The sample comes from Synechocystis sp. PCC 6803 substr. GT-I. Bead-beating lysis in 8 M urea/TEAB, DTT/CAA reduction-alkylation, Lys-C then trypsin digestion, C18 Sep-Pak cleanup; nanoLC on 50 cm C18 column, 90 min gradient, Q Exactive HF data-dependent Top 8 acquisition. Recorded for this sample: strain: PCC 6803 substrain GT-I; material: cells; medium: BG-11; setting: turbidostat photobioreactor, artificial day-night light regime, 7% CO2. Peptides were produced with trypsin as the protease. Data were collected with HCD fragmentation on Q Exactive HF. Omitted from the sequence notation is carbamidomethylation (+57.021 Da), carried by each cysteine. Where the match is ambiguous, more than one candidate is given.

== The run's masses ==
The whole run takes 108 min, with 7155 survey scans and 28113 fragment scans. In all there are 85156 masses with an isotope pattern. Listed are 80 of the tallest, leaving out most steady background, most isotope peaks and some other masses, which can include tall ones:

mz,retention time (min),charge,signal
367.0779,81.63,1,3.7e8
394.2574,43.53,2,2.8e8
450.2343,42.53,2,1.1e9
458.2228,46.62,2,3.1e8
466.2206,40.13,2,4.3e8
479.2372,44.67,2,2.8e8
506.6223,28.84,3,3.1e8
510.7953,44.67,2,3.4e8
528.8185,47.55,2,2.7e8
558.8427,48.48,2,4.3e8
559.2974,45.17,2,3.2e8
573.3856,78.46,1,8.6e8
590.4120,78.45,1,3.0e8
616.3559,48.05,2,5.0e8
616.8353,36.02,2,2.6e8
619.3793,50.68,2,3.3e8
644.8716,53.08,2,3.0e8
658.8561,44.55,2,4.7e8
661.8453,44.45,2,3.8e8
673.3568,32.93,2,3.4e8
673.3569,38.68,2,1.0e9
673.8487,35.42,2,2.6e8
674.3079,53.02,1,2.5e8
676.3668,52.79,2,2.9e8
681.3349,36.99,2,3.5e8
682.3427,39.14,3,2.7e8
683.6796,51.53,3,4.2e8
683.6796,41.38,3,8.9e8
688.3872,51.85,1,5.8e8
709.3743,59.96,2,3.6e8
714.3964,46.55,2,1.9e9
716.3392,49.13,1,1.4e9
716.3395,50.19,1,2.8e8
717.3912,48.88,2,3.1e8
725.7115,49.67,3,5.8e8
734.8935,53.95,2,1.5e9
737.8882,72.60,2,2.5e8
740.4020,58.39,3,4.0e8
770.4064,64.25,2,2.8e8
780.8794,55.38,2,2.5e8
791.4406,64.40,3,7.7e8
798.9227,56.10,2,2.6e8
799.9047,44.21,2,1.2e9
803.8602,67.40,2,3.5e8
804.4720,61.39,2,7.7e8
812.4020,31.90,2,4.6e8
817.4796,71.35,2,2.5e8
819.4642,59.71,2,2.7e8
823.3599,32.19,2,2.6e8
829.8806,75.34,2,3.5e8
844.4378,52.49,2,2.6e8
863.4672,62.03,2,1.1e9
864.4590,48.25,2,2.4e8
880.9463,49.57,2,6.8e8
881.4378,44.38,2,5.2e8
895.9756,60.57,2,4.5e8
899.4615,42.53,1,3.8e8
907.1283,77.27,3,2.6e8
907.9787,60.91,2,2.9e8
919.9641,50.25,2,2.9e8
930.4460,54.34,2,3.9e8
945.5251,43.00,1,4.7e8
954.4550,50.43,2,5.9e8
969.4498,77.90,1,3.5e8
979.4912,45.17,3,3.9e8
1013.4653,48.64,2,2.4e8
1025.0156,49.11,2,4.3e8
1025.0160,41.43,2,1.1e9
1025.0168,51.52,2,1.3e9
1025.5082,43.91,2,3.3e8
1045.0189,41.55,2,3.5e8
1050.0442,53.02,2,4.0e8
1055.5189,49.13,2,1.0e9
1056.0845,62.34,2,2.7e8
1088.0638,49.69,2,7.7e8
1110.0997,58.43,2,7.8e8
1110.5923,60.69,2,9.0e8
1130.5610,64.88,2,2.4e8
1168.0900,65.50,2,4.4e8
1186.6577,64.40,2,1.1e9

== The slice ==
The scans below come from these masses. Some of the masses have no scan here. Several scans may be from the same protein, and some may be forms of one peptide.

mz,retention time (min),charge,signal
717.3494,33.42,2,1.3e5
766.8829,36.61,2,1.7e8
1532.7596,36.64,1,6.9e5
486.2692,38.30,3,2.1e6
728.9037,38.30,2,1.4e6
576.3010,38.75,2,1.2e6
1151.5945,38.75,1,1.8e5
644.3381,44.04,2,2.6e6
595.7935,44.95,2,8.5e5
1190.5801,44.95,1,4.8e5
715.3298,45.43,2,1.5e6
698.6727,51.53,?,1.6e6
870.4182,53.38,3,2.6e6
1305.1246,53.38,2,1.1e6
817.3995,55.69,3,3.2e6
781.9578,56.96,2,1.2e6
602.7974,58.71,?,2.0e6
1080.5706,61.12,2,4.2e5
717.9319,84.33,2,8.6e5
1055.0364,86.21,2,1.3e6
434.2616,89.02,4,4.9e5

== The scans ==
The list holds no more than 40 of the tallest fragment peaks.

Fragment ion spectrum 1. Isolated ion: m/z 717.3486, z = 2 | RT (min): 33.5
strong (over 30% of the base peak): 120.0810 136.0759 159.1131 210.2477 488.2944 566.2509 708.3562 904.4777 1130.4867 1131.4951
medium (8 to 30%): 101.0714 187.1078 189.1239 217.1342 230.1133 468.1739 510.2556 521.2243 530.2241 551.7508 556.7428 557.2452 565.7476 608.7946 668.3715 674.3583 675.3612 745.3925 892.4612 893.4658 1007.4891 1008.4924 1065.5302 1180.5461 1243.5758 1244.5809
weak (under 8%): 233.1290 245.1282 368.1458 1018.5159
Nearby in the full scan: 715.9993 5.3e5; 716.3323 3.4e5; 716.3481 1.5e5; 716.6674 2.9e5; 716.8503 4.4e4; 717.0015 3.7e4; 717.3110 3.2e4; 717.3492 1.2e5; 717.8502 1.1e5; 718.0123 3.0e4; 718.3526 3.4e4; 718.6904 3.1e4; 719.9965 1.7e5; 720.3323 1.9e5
Interpretation: SVDNNPVPTSFEK
Confidence: 0.85
Also possible: anything else (prob. 0.15)
Source protein: Photosystem I P700 chlorophyll a apoprotein A1 (psaA, P29254)
Ions assigned:
ion	m/z
F immonium	120.0810
a2	159.1131
b2	187.1078
y4	510.2556
b5	530.2241
y6	708.3562
y8	904.4777
y9	1018.5159

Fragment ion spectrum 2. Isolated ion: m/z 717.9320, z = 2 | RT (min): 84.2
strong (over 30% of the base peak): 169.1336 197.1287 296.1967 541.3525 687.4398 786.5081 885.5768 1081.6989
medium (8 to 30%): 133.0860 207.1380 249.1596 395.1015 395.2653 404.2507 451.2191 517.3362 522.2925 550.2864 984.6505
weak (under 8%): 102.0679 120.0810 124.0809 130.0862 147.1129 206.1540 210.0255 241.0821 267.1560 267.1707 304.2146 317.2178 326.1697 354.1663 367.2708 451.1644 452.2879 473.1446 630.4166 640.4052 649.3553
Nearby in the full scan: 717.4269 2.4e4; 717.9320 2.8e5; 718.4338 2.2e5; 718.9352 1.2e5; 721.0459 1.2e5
Interpretation: (pyro)-QEIPVVVGILSGLK
Confidence: 0.99
Source protein: Sll0736 protein (sll0736, P74629)
Ions assigned:
ion	m/z
y1-NH3	130.0862
y1	147.1129
PV-CO internal	169.1336
PV internal	197.1287
b2	241.0821
PVV internal	296.1967
y3	317.2178
a3	326.1697
b3	354.1663
PVVV internal	395.2653
y4	404.2507
b4	451.2191
PVVVG internal	452.2879
y5	517.3362
a5	522.2925
y11²⁺	541.3525
b5	550.2864
y6	630.4166
b6	649.3553
y7	687.4398
y8	786.5081
y9	885.5768
y10	984.6505
y11	1081.6989

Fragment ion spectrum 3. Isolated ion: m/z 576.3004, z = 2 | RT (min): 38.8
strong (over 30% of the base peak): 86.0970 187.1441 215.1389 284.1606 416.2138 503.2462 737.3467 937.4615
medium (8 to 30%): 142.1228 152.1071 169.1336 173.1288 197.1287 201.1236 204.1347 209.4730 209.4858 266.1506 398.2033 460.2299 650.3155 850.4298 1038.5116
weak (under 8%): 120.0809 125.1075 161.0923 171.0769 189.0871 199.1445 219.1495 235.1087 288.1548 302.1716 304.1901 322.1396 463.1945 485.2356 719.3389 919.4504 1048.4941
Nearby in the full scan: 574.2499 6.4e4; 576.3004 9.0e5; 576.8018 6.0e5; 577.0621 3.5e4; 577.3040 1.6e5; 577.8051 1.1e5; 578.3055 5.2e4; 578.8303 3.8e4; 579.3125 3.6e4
Interpretation: LTSLSFSPDGK
Confidence: 0.99
Source protein: WD repeat-containing protein slr1409 (slr1409, P73594)
Ions assigned:
ion	m/z
L/I immonium	86.0970
F immonium	120.0809
TS-CO internal	161.0923
TS-H2O internal	171.0769
SL-CO internal	173.1288
a2	187.1441
TS internal	189.0871
b2-H2O	197.1287
SL internal	201.1236
y2	204.1347
b2	215.1389
SF internal	235.1087
b3-H2O	284.1606
SLS internal	288.1548
b3	302.1716
SFS internal	322.1396
y4-H2O	398.2033
y4	416.2138
y9-H2O²⁺	460.2299
y5-H2O	485.2356
y5	503.2462
y6	650.3155
y7-H2O	719.3389
y7	737.3467
y8	850.4298
y9-H2O	919.4504
y9	937.4615
y10	1038.5116

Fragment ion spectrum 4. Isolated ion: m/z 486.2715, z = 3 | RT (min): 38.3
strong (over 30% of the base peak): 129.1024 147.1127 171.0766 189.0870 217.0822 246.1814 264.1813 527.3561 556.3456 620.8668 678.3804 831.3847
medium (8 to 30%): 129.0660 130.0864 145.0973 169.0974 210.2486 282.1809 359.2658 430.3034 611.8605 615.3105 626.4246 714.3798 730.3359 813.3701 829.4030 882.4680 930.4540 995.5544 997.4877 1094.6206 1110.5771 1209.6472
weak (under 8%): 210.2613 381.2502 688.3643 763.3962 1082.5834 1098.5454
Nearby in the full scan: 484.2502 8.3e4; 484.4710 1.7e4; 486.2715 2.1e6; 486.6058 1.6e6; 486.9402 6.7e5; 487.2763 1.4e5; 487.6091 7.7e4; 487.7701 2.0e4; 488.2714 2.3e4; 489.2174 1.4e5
Interpretation: TDETRLDVPAIVK
Confidence: 0.99
Source protein: Small ribosomal subunit protein bS16 (rpsP, P74410)
Ions assigned:
ion	m/z
y1-H2O	129.1024
y1-NH3	130.0864
y1	147.1127
PA internal	169.0974
a2	189.0870
b2	217.0822
y2	246.1814
y5²⁺	264.1813
PAI internal	282.1809
y3	359.2658
VPAI internal	381.2502
y4	430.3034
y5	527.3561
y10²⁺	556.3456
y11-H2O²⁺	611.8605
y11²⁺	620.8668
y6	626.4246
y12²⁺	678.3804
b7-H2O	813.3701
b7	831.3847
b8	930.4540
b10	1098.5454

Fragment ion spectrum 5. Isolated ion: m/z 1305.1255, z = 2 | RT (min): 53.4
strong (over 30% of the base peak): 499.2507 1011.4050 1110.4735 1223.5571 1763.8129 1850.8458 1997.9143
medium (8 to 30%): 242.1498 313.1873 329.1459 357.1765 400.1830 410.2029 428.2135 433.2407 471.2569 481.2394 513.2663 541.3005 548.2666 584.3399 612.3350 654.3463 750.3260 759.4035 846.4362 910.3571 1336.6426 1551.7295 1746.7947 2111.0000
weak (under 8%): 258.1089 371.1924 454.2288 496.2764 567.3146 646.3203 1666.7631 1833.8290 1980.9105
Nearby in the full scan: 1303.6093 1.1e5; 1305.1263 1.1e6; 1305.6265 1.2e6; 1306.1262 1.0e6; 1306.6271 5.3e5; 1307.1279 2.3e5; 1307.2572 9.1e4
Interpretation: AAVADAIFSPDSQIIVTCSDDGQTK
Confidence: 0.99
Source protein: WD repeat-containing protein slr1409 (slr1409, P73594)
Ions assigned:
ion	m/z
b3	242.1498
ADA internal	258.1089
b4	313.1873
AVAD internal	357.1765
ADAI internal	371.1924
b5-H2O	410.2029
b5	428.2135
y4	433.2407
a6	471.2569
b6-H2O	481.2394
b6	499.2507
y5	548.2666
a7	584.3399
b7	612.3350
PDSQII internal	654.3463
y7	750.3260
b8	759.4035
b9	846.4362
y8	910.3571
y9	1011.4050
y10	1110.4735
y11	1223.5571
y12	1336.6426
y14	1551.7295
y15	1666.7631
y16-NH3	1746.7947
y16	1763.8129
y17-NH3	1833.8290
y17	1850.8458
y18	1997.9143
y19	2111.0000

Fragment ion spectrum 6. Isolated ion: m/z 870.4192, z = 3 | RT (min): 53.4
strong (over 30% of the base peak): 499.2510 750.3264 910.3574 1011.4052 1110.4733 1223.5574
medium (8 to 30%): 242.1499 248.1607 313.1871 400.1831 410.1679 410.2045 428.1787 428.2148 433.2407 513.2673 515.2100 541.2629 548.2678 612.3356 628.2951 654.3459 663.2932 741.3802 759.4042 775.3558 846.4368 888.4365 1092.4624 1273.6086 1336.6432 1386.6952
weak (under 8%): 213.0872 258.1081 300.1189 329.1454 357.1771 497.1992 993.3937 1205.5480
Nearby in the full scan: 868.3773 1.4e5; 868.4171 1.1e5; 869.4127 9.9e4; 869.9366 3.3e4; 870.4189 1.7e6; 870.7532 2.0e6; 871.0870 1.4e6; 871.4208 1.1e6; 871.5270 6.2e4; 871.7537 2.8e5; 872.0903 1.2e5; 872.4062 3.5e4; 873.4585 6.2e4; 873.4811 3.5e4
Same neutral mass as scan 5, at another charge and at about the same time. The peaks in common include that scan's y4, y5, y7, y8, y9, y10, y11 and y12.
Interpretation: AAVADAIFSPDSQIIVTCSDDGQTK
Confidence: 0.99
Source protein: WD repeat-containing protein slr1409 (slr1409, P73594)
Ions assigned:
ion	m/z
PD internal	213.0872
b3	242.1499
y2	248.1607
ADA internal	258.1081
SPD internal	300.1189
b4	313.1871
AVAD internal	357.1771
b5-H2O	410.2045
PDSQ internal	428.1787
b5	428.2148
y4	433.2407
y9-H2O²⁺	497.1992
b6	499.2510
PDSQI internal	541.2629
y5	548.2678
b7	612.3356
PDSQII internal	654.3459
y6	663.2932
y7	750.3264
b8	759.4042
b9	846.4368
y8	910.3574
y9-H2O	993.3937
y9	1011.4052
y10-H2O	1092.4624
y10	1110.4733
y11-H2O	1205.5480
y11	1223.5574
b13	1273.6086
y12	1336.6432
b14	1386.6952

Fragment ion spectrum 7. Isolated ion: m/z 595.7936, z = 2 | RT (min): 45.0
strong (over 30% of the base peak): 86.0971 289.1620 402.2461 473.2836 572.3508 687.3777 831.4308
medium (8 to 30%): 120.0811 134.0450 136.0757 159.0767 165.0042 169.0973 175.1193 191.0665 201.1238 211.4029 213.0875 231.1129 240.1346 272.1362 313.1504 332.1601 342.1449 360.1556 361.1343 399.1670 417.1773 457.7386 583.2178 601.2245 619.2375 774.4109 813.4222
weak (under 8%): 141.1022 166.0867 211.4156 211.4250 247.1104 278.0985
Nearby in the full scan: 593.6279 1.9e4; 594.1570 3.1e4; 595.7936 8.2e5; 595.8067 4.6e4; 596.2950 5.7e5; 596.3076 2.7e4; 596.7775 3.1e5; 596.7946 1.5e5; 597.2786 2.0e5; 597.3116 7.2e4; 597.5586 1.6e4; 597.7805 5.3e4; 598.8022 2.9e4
Interpretation: (pyro)-QFTGSDVAINR
Confidence: 0.99
Source protein: WD repeat-containing protein slr1409 (slr1409, P73594)
Ions assigned:
ion	m/z
L/I immonium	86.0971
F immonium	120.0811
TG internal	159.0767
y1	175.1193
a2	231.1129
y2-NH3	272.1362
y2	289.1620
a3	332.1601
b3-H2O	342.1449
b3	360.1556
TGSD internal	361.1343
b4-H2O	399.1670
y3	402.2461
b4	417.1773
y9-H2O²⁺	457.7386
y4	473.2836
y5	572.3508
b6-H2O	601.2245
b6	619.2375
y6	687.3777
y7	774.4109
y8-H2O	813.4222
y8	831.4308

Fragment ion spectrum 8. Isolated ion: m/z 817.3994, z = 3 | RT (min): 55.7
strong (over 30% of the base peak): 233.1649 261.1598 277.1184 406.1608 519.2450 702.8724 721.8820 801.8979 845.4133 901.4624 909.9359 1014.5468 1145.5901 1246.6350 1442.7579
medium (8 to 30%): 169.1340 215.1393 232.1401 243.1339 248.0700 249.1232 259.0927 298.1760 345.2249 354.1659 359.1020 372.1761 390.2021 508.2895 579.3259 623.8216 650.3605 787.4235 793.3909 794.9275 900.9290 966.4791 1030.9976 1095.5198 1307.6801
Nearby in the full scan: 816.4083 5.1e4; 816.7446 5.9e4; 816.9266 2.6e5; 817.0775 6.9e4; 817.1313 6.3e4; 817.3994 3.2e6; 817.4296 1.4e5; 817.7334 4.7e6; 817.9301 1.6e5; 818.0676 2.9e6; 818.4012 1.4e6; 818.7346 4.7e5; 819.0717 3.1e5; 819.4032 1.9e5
Interpretation: IFEELESCPVTMLNHAAYLGR
Confidence: 0.99
Source protein: Slr0651 protein (slr0651, P74560)
Ions assigned:
ion	m/z
EL-CO internal	215.1393
y2	232.1401
a2	233.1649
EL internal	243.1339
SC internal	248.0700
FE-CO internal	249.1232
EE internal	259.0927
b2	261.1598
FE internal	277.1184
PVT internal	298.1760
y3	345.2249
EEL-H2O internal	354.1659
EEL internal	372.1761
b3	390.2021
FEE internal	406.1608
y4	508.2895
b4	519.2450
y5	579.3259
y11²⁺	623.8216
y6	650.3605
y13²⁺	721.8820
y7	787.4235
y14-NH3²⁺	793.3909
y14²⁺	801.8979
y15²⁺	845.4133
y8	901.4624
y16²⁺	909.9359
y17²⁺	966.4791
y9	1014.5468
y18²⁺	1030.9976
y19²⁺	1095.5198
y10	1145.5901
y11	1246.6350
y13	1442.7579

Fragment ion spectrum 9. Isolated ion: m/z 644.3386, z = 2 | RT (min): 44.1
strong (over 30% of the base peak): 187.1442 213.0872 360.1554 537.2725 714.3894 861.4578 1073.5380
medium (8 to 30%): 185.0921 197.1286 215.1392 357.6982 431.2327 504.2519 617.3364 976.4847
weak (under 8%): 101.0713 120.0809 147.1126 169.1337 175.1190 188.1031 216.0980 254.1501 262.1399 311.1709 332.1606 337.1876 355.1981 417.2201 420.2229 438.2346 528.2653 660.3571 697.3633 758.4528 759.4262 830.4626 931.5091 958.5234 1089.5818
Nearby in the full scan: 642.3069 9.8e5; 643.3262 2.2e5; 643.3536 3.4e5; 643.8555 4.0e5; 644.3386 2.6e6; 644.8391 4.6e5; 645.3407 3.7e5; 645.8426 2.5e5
Interpretation: TLPDFPLSNQR
Confidence: 0.99
Source protein: Sll0413 protein (sll0413, Q55114)
Ions assigned:
ion	m/z
Q immonium	101.0713
F immonium	120.0809
y1	175.1190
PD-CO internal	185.0921
a2	187.1442
b2-H2O	197.1286
PD internal	213.0872
b2	215.1392
y6²⁺	357.6982
PDF internal	360.1554
y3	417.2201
y7²⁺	431.2327
y4	504.2519
y9-H2O²⁺	528.2653
y9²⁺	537.2725
y5	617.3364
y6-NH3	697.3633
y6	714.3894
y7	861.4578
y8	976.4847
y9	1073.5380

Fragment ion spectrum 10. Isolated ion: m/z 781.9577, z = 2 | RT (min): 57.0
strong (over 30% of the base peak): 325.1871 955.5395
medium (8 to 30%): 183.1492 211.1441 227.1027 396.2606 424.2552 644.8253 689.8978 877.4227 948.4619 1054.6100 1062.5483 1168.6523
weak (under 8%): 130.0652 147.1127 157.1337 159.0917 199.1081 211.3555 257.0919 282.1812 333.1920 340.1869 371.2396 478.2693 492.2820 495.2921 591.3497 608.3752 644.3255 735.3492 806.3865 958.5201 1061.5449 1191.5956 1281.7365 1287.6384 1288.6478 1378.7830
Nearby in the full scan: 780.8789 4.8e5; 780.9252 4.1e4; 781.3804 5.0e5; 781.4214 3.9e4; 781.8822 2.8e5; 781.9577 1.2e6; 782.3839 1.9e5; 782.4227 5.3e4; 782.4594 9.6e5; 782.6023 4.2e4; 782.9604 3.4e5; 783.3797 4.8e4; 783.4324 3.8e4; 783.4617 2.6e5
Interpretation: no reliable match
Part of the spectrum fits: WSPELAAACELWK, 2+, precursor 780.88. Ions: y1 147.1127, y2 333.1920, y5 735.3492, y6 806.3865, y7 877.4227, y8 948.4619, y9 1061.5449, y11 1287.6384

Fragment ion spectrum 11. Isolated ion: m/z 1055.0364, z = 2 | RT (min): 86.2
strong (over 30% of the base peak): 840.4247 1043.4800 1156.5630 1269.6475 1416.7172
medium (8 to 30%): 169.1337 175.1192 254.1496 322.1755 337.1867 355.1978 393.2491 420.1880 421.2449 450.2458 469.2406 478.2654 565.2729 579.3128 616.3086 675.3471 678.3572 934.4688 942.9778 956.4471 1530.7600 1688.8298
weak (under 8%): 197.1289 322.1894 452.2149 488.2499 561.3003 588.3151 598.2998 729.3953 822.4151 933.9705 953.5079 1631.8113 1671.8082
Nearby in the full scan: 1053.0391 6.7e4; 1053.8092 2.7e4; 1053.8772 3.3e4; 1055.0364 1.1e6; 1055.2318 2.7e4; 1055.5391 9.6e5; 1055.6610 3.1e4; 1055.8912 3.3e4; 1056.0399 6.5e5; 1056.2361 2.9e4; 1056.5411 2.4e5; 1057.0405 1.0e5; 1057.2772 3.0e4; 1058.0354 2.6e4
Interpretation: (pyro)-QLPVGTNFLLSDYLDQFR
Confidence: 0.99
Source protein: Sll0413 protein (sll0413, Q55114)
Ions assigned:
ion	m/z
y1	175.1192
a2	197.1289
PVG internal	254.1496
b3	322.1755
y2	322.1894
PVGT internal	355.1978
a4	393.2491
GTNF internal	420.1880
b4	421.2449
y3	450.2458
PVGTN internal	469.2406
b5	478.2654
b6-H2O	561.3003
y4	565.2729
b6	579.3128
PVGTNF internal	616.3086
b7-H2O	675.3471
y5	678.3572
b8-H2O	822.4151
b8	840.4247
y16-H2O²⁺	933.9705
y16-NH3²⁺	934.4688
y16²⁺	942.9778
b9	953.5079
y7	956.4471
y8	1043.4800
y9	1156.5630
y10	1269.6475
y11	1416.7172
y12	1530.7600
y13	1631.8113
y14-NH3	1671.8082
y14	1688.8298

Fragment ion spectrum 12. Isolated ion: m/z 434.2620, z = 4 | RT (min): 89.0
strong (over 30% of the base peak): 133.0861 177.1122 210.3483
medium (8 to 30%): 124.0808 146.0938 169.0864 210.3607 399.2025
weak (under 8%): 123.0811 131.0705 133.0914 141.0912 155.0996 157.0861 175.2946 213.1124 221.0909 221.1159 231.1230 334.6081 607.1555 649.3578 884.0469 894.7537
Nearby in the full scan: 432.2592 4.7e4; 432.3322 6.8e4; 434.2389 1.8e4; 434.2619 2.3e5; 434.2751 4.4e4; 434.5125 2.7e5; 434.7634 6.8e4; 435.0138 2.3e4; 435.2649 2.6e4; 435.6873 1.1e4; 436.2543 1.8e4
Interpretation: no reliable match

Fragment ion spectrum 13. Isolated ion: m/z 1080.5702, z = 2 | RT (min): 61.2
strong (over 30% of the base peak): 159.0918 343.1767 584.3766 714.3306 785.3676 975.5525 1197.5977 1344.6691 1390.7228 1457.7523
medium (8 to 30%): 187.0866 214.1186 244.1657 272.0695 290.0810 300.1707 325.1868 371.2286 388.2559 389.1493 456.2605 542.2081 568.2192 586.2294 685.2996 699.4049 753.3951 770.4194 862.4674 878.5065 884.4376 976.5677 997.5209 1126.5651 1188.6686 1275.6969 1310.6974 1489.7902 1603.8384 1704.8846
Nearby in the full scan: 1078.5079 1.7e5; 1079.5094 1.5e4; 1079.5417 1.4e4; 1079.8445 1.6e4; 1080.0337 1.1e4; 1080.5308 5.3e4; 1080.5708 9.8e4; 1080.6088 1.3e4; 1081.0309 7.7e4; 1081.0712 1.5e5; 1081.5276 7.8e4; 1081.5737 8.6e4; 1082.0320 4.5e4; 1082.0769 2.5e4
Interpretation: GVWLTNVDSNVLYDPVQLK
Confidence: 0.99
Source protein: Sll0736 protein (sll0736, P74629)
Ions assigned:
ion	m/z
W immonium	159.0918
NV internal	214.1186
WL internal	300.1707
PVQ internal	325.1868
b3	343.1767
y3-NH3	371.2286
y3	388.2559
b4	456.2605
y5	584.3766
y6	699.4049
b7-NH3	753.3951
b7	770.4194
y7	862.4674
y8	975.5525
y10	1188.6686
y11	1275.6969
y12	1390.7228
y13	1489.7902
y14	1603.8384
y15	1704.8846

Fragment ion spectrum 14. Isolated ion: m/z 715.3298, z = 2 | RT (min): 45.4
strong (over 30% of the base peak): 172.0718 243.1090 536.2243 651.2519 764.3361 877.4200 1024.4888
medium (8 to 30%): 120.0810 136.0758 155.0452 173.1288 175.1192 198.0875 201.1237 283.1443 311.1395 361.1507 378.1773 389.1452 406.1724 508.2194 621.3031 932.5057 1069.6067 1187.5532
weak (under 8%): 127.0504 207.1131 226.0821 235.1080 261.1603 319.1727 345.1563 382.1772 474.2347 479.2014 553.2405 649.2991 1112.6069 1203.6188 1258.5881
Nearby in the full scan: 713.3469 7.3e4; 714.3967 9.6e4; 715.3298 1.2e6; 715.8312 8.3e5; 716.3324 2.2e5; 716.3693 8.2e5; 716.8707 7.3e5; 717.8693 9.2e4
Interpretation: GNAYFLLDGCGSR
Confidence: 0.99
Source protein: Slr2004 protein (slr2004, P73837)
Ions assigned:
ion	m/z
F immonium	120.0810
Y immonium	136.0758
b2-NH3	155.0452
b2	172.0718
y1	175.1192
AY-CO internal	207.1131
b3-NH3	226.0821
AY internal	235.1080
b3	243.1090
FL internal	261.1603
YF-CO internal	283.1443
YF internal	311.1395
y3	319.1727
a4	378.1773
AYF internal	382.1772
b4-NH3	389.1452
b4	406.1724
y4	479.2014
y5	536.2243
b5	553.2405
b6-NH3	649.2991
y6	651.2519
y7	764.3361
y8	877.4200
y9	1024.4888
y10	1187.5532
y11	1258.5881

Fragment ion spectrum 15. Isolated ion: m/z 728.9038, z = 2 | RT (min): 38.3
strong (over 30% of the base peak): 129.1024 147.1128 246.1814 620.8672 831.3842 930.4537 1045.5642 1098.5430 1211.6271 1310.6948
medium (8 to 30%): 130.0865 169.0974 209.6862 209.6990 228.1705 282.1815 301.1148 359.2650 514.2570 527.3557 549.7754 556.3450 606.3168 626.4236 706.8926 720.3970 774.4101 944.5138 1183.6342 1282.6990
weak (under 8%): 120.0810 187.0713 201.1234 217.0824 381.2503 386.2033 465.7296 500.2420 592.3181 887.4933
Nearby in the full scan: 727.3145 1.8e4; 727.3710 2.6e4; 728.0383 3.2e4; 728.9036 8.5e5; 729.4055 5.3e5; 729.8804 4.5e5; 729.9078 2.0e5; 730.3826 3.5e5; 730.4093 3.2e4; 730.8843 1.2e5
The same neutral mass as scan 4, in a different charge state and at about the same time. Recurring here: scan 4's b10, y1, y2, y3, y5, y6, y10²⁺ and y11²⁺.
Interpretation: TDETRLDVPAIVK
Confidence: 0.99
Source protein: Small ribosomal subunit protein bS16 (rpsP, P74410)
Ions assigned:
ion	m/z
y1-H2O	129.1024
y1-NH3	130.0865
y1	147.1128
PA internal	169.0974
b2	217.0824
y2-H2O	228.1705
y2	246.1814
PAI internal	282.1815
y3	359.2650
VPAI internal	381.2503
b8²⁺	465.7296
b9²⁺	514.2570
y5	527.3557
b10²⁺	549.7754
y10²⁺	556.3450
b11²⁺	606.3168
y11²⁺	620.8672
y6	626.4236
precursor-NH3²⁺	720.3970
b7	831.3842
b8	930.4537
b10	1098.5430
a11	1183.6342
b11	1211.6271
a12	1282.6990
b12	1310.6948

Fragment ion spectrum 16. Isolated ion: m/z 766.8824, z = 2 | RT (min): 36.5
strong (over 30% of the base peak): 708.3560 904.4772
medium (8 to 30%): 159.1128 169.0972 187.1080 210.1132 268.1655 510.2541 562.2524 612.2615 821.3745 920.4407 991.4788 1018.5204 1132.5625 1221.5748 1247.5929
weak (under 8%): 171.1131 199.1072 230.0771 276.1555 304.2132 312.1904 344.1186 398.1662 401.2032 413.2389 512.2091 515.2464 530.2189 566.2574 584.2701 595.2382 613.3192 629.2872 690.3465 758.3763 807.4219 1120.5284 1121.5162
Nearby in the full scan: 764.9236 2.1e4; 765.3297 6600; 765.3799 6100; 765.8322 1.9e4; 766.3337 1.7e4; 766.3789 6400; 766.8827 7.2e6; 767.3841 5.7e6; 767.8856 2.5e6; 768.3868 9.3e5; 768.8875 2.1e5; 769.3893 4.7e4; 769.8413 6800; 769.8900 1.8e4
Against scan 1, this peptide measures about 99.07 Da heavier. The peaks in common include that scan's y4, y6, y8 and y9. Shifted by that mass: that scan's b5 to 629.2872 (b6 here).
Interpretation: VSVDNNPVPTSFEK
Confidence: 0.99
Source protein: Photosystem I P700 chlorophyll a apoprotein A1 (psaA, P29254)
Ions assigned:
ion	m/z
a2	159.1128
b2-H2O	169.0972
PT-CO internal	171.1131
b2	187.1080
PT internal	199.1072
DN internal	230.0771
b3-H2O	268.1655
y2	276.1555
DNN internal	344.1186
b4	401.2032
y4	510.2541
b5	515.2464
PTSFE internal	562.2524
b6-NH3	612.2615
b6	629.2872
y6-H2O	690.3465
y6	708.3560
precursor-NH3²⁺	758.3763
y7	807.4219
y8	904.4772
y9	1018.5204
y10	1132.5625
y11	1247.5929

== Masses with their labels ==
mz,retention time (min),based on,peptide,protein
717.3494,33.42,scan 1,SVDNNPVPTSFEK,psaA
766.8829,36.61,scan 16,VSVDNNPVPTSFEK,psaA
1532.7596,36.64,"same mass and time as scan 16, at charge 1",VSVDNNPVPTSFEK,psaA
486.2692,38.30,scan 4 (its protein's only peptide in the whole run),TDETRLDVPAIVK,rpsP (rests on one peptide)
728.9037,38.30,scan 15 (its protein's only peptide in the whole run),TDETRLDVPAIVK,rpsP (rests on one peptide)
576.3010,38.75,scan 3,LTSLSFSPDGK,slr1409
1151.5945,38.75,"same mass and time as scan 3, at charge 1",LTSLSFSPDGK,slr1409
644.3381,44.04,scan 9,TLPDFPLSNQR,Sll0413 protein (Q55114)
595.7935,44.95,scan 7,(pyro)-QFTGSDVAINR,slr1409
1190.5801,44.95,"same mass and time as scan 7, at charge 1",(pyro)-QFTGSDVAINR,slr1409
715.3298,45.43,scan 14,GNAYFLLDGCGSR,Slr2004 protein (P73837)
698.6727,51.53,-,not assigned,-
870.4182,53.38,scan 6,AAVADAIFSPDSQIIVTCSDDGQTK,slr1409
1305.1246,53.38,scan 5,AAVADAIFSPDSQIIVTCSDDGQTK,slr1409
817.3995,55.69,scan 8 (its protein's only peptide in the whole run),IFEELESCPVTMLNHAAYLGR,Slr0651 protein (P74560) (rests on one peptide)
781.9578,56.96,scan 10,not assigned,-
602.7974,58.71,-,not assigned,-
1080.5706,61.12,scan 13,GVWLTNVDSNVLYDPVQLK,Sll0736 protein (P74629)
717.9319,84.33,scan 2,(pyro)-QEIPVVVGILSGLK,Sll0736 protein (P74629)
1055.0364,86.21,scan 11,(pyro)-QLPVGTNFLLSDYLDQFR,Sll0413 protein (Q55114)
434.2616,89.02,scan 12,not assigned,-

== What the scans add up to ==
- Scans 1 and 16: 2 peptides of Photosystem I P700 chlorophyll a apoprotein A1 (psaA, P29254). These scans cover residues 14-27 of its 751 residues.
- Scans 2 and 13: 2 peptides of Sll0736 protein (sll0736, P74629). These scans cover residues 44-62 and 333-346 of its 408 residues.
- Scans 3, 5, 6 and 7: 3 peptides of WD repeat-containing protein slr1409 (slr1409, P73594). These scans cover residues 44-54, 132-156 and 298-308 of its 326 residues.
- Scans 9 and 11: 2 peptides of Sll0413 protein (sll0413, Q55114). These scans cover residues 22-32 and 133-150 of its 207 residues.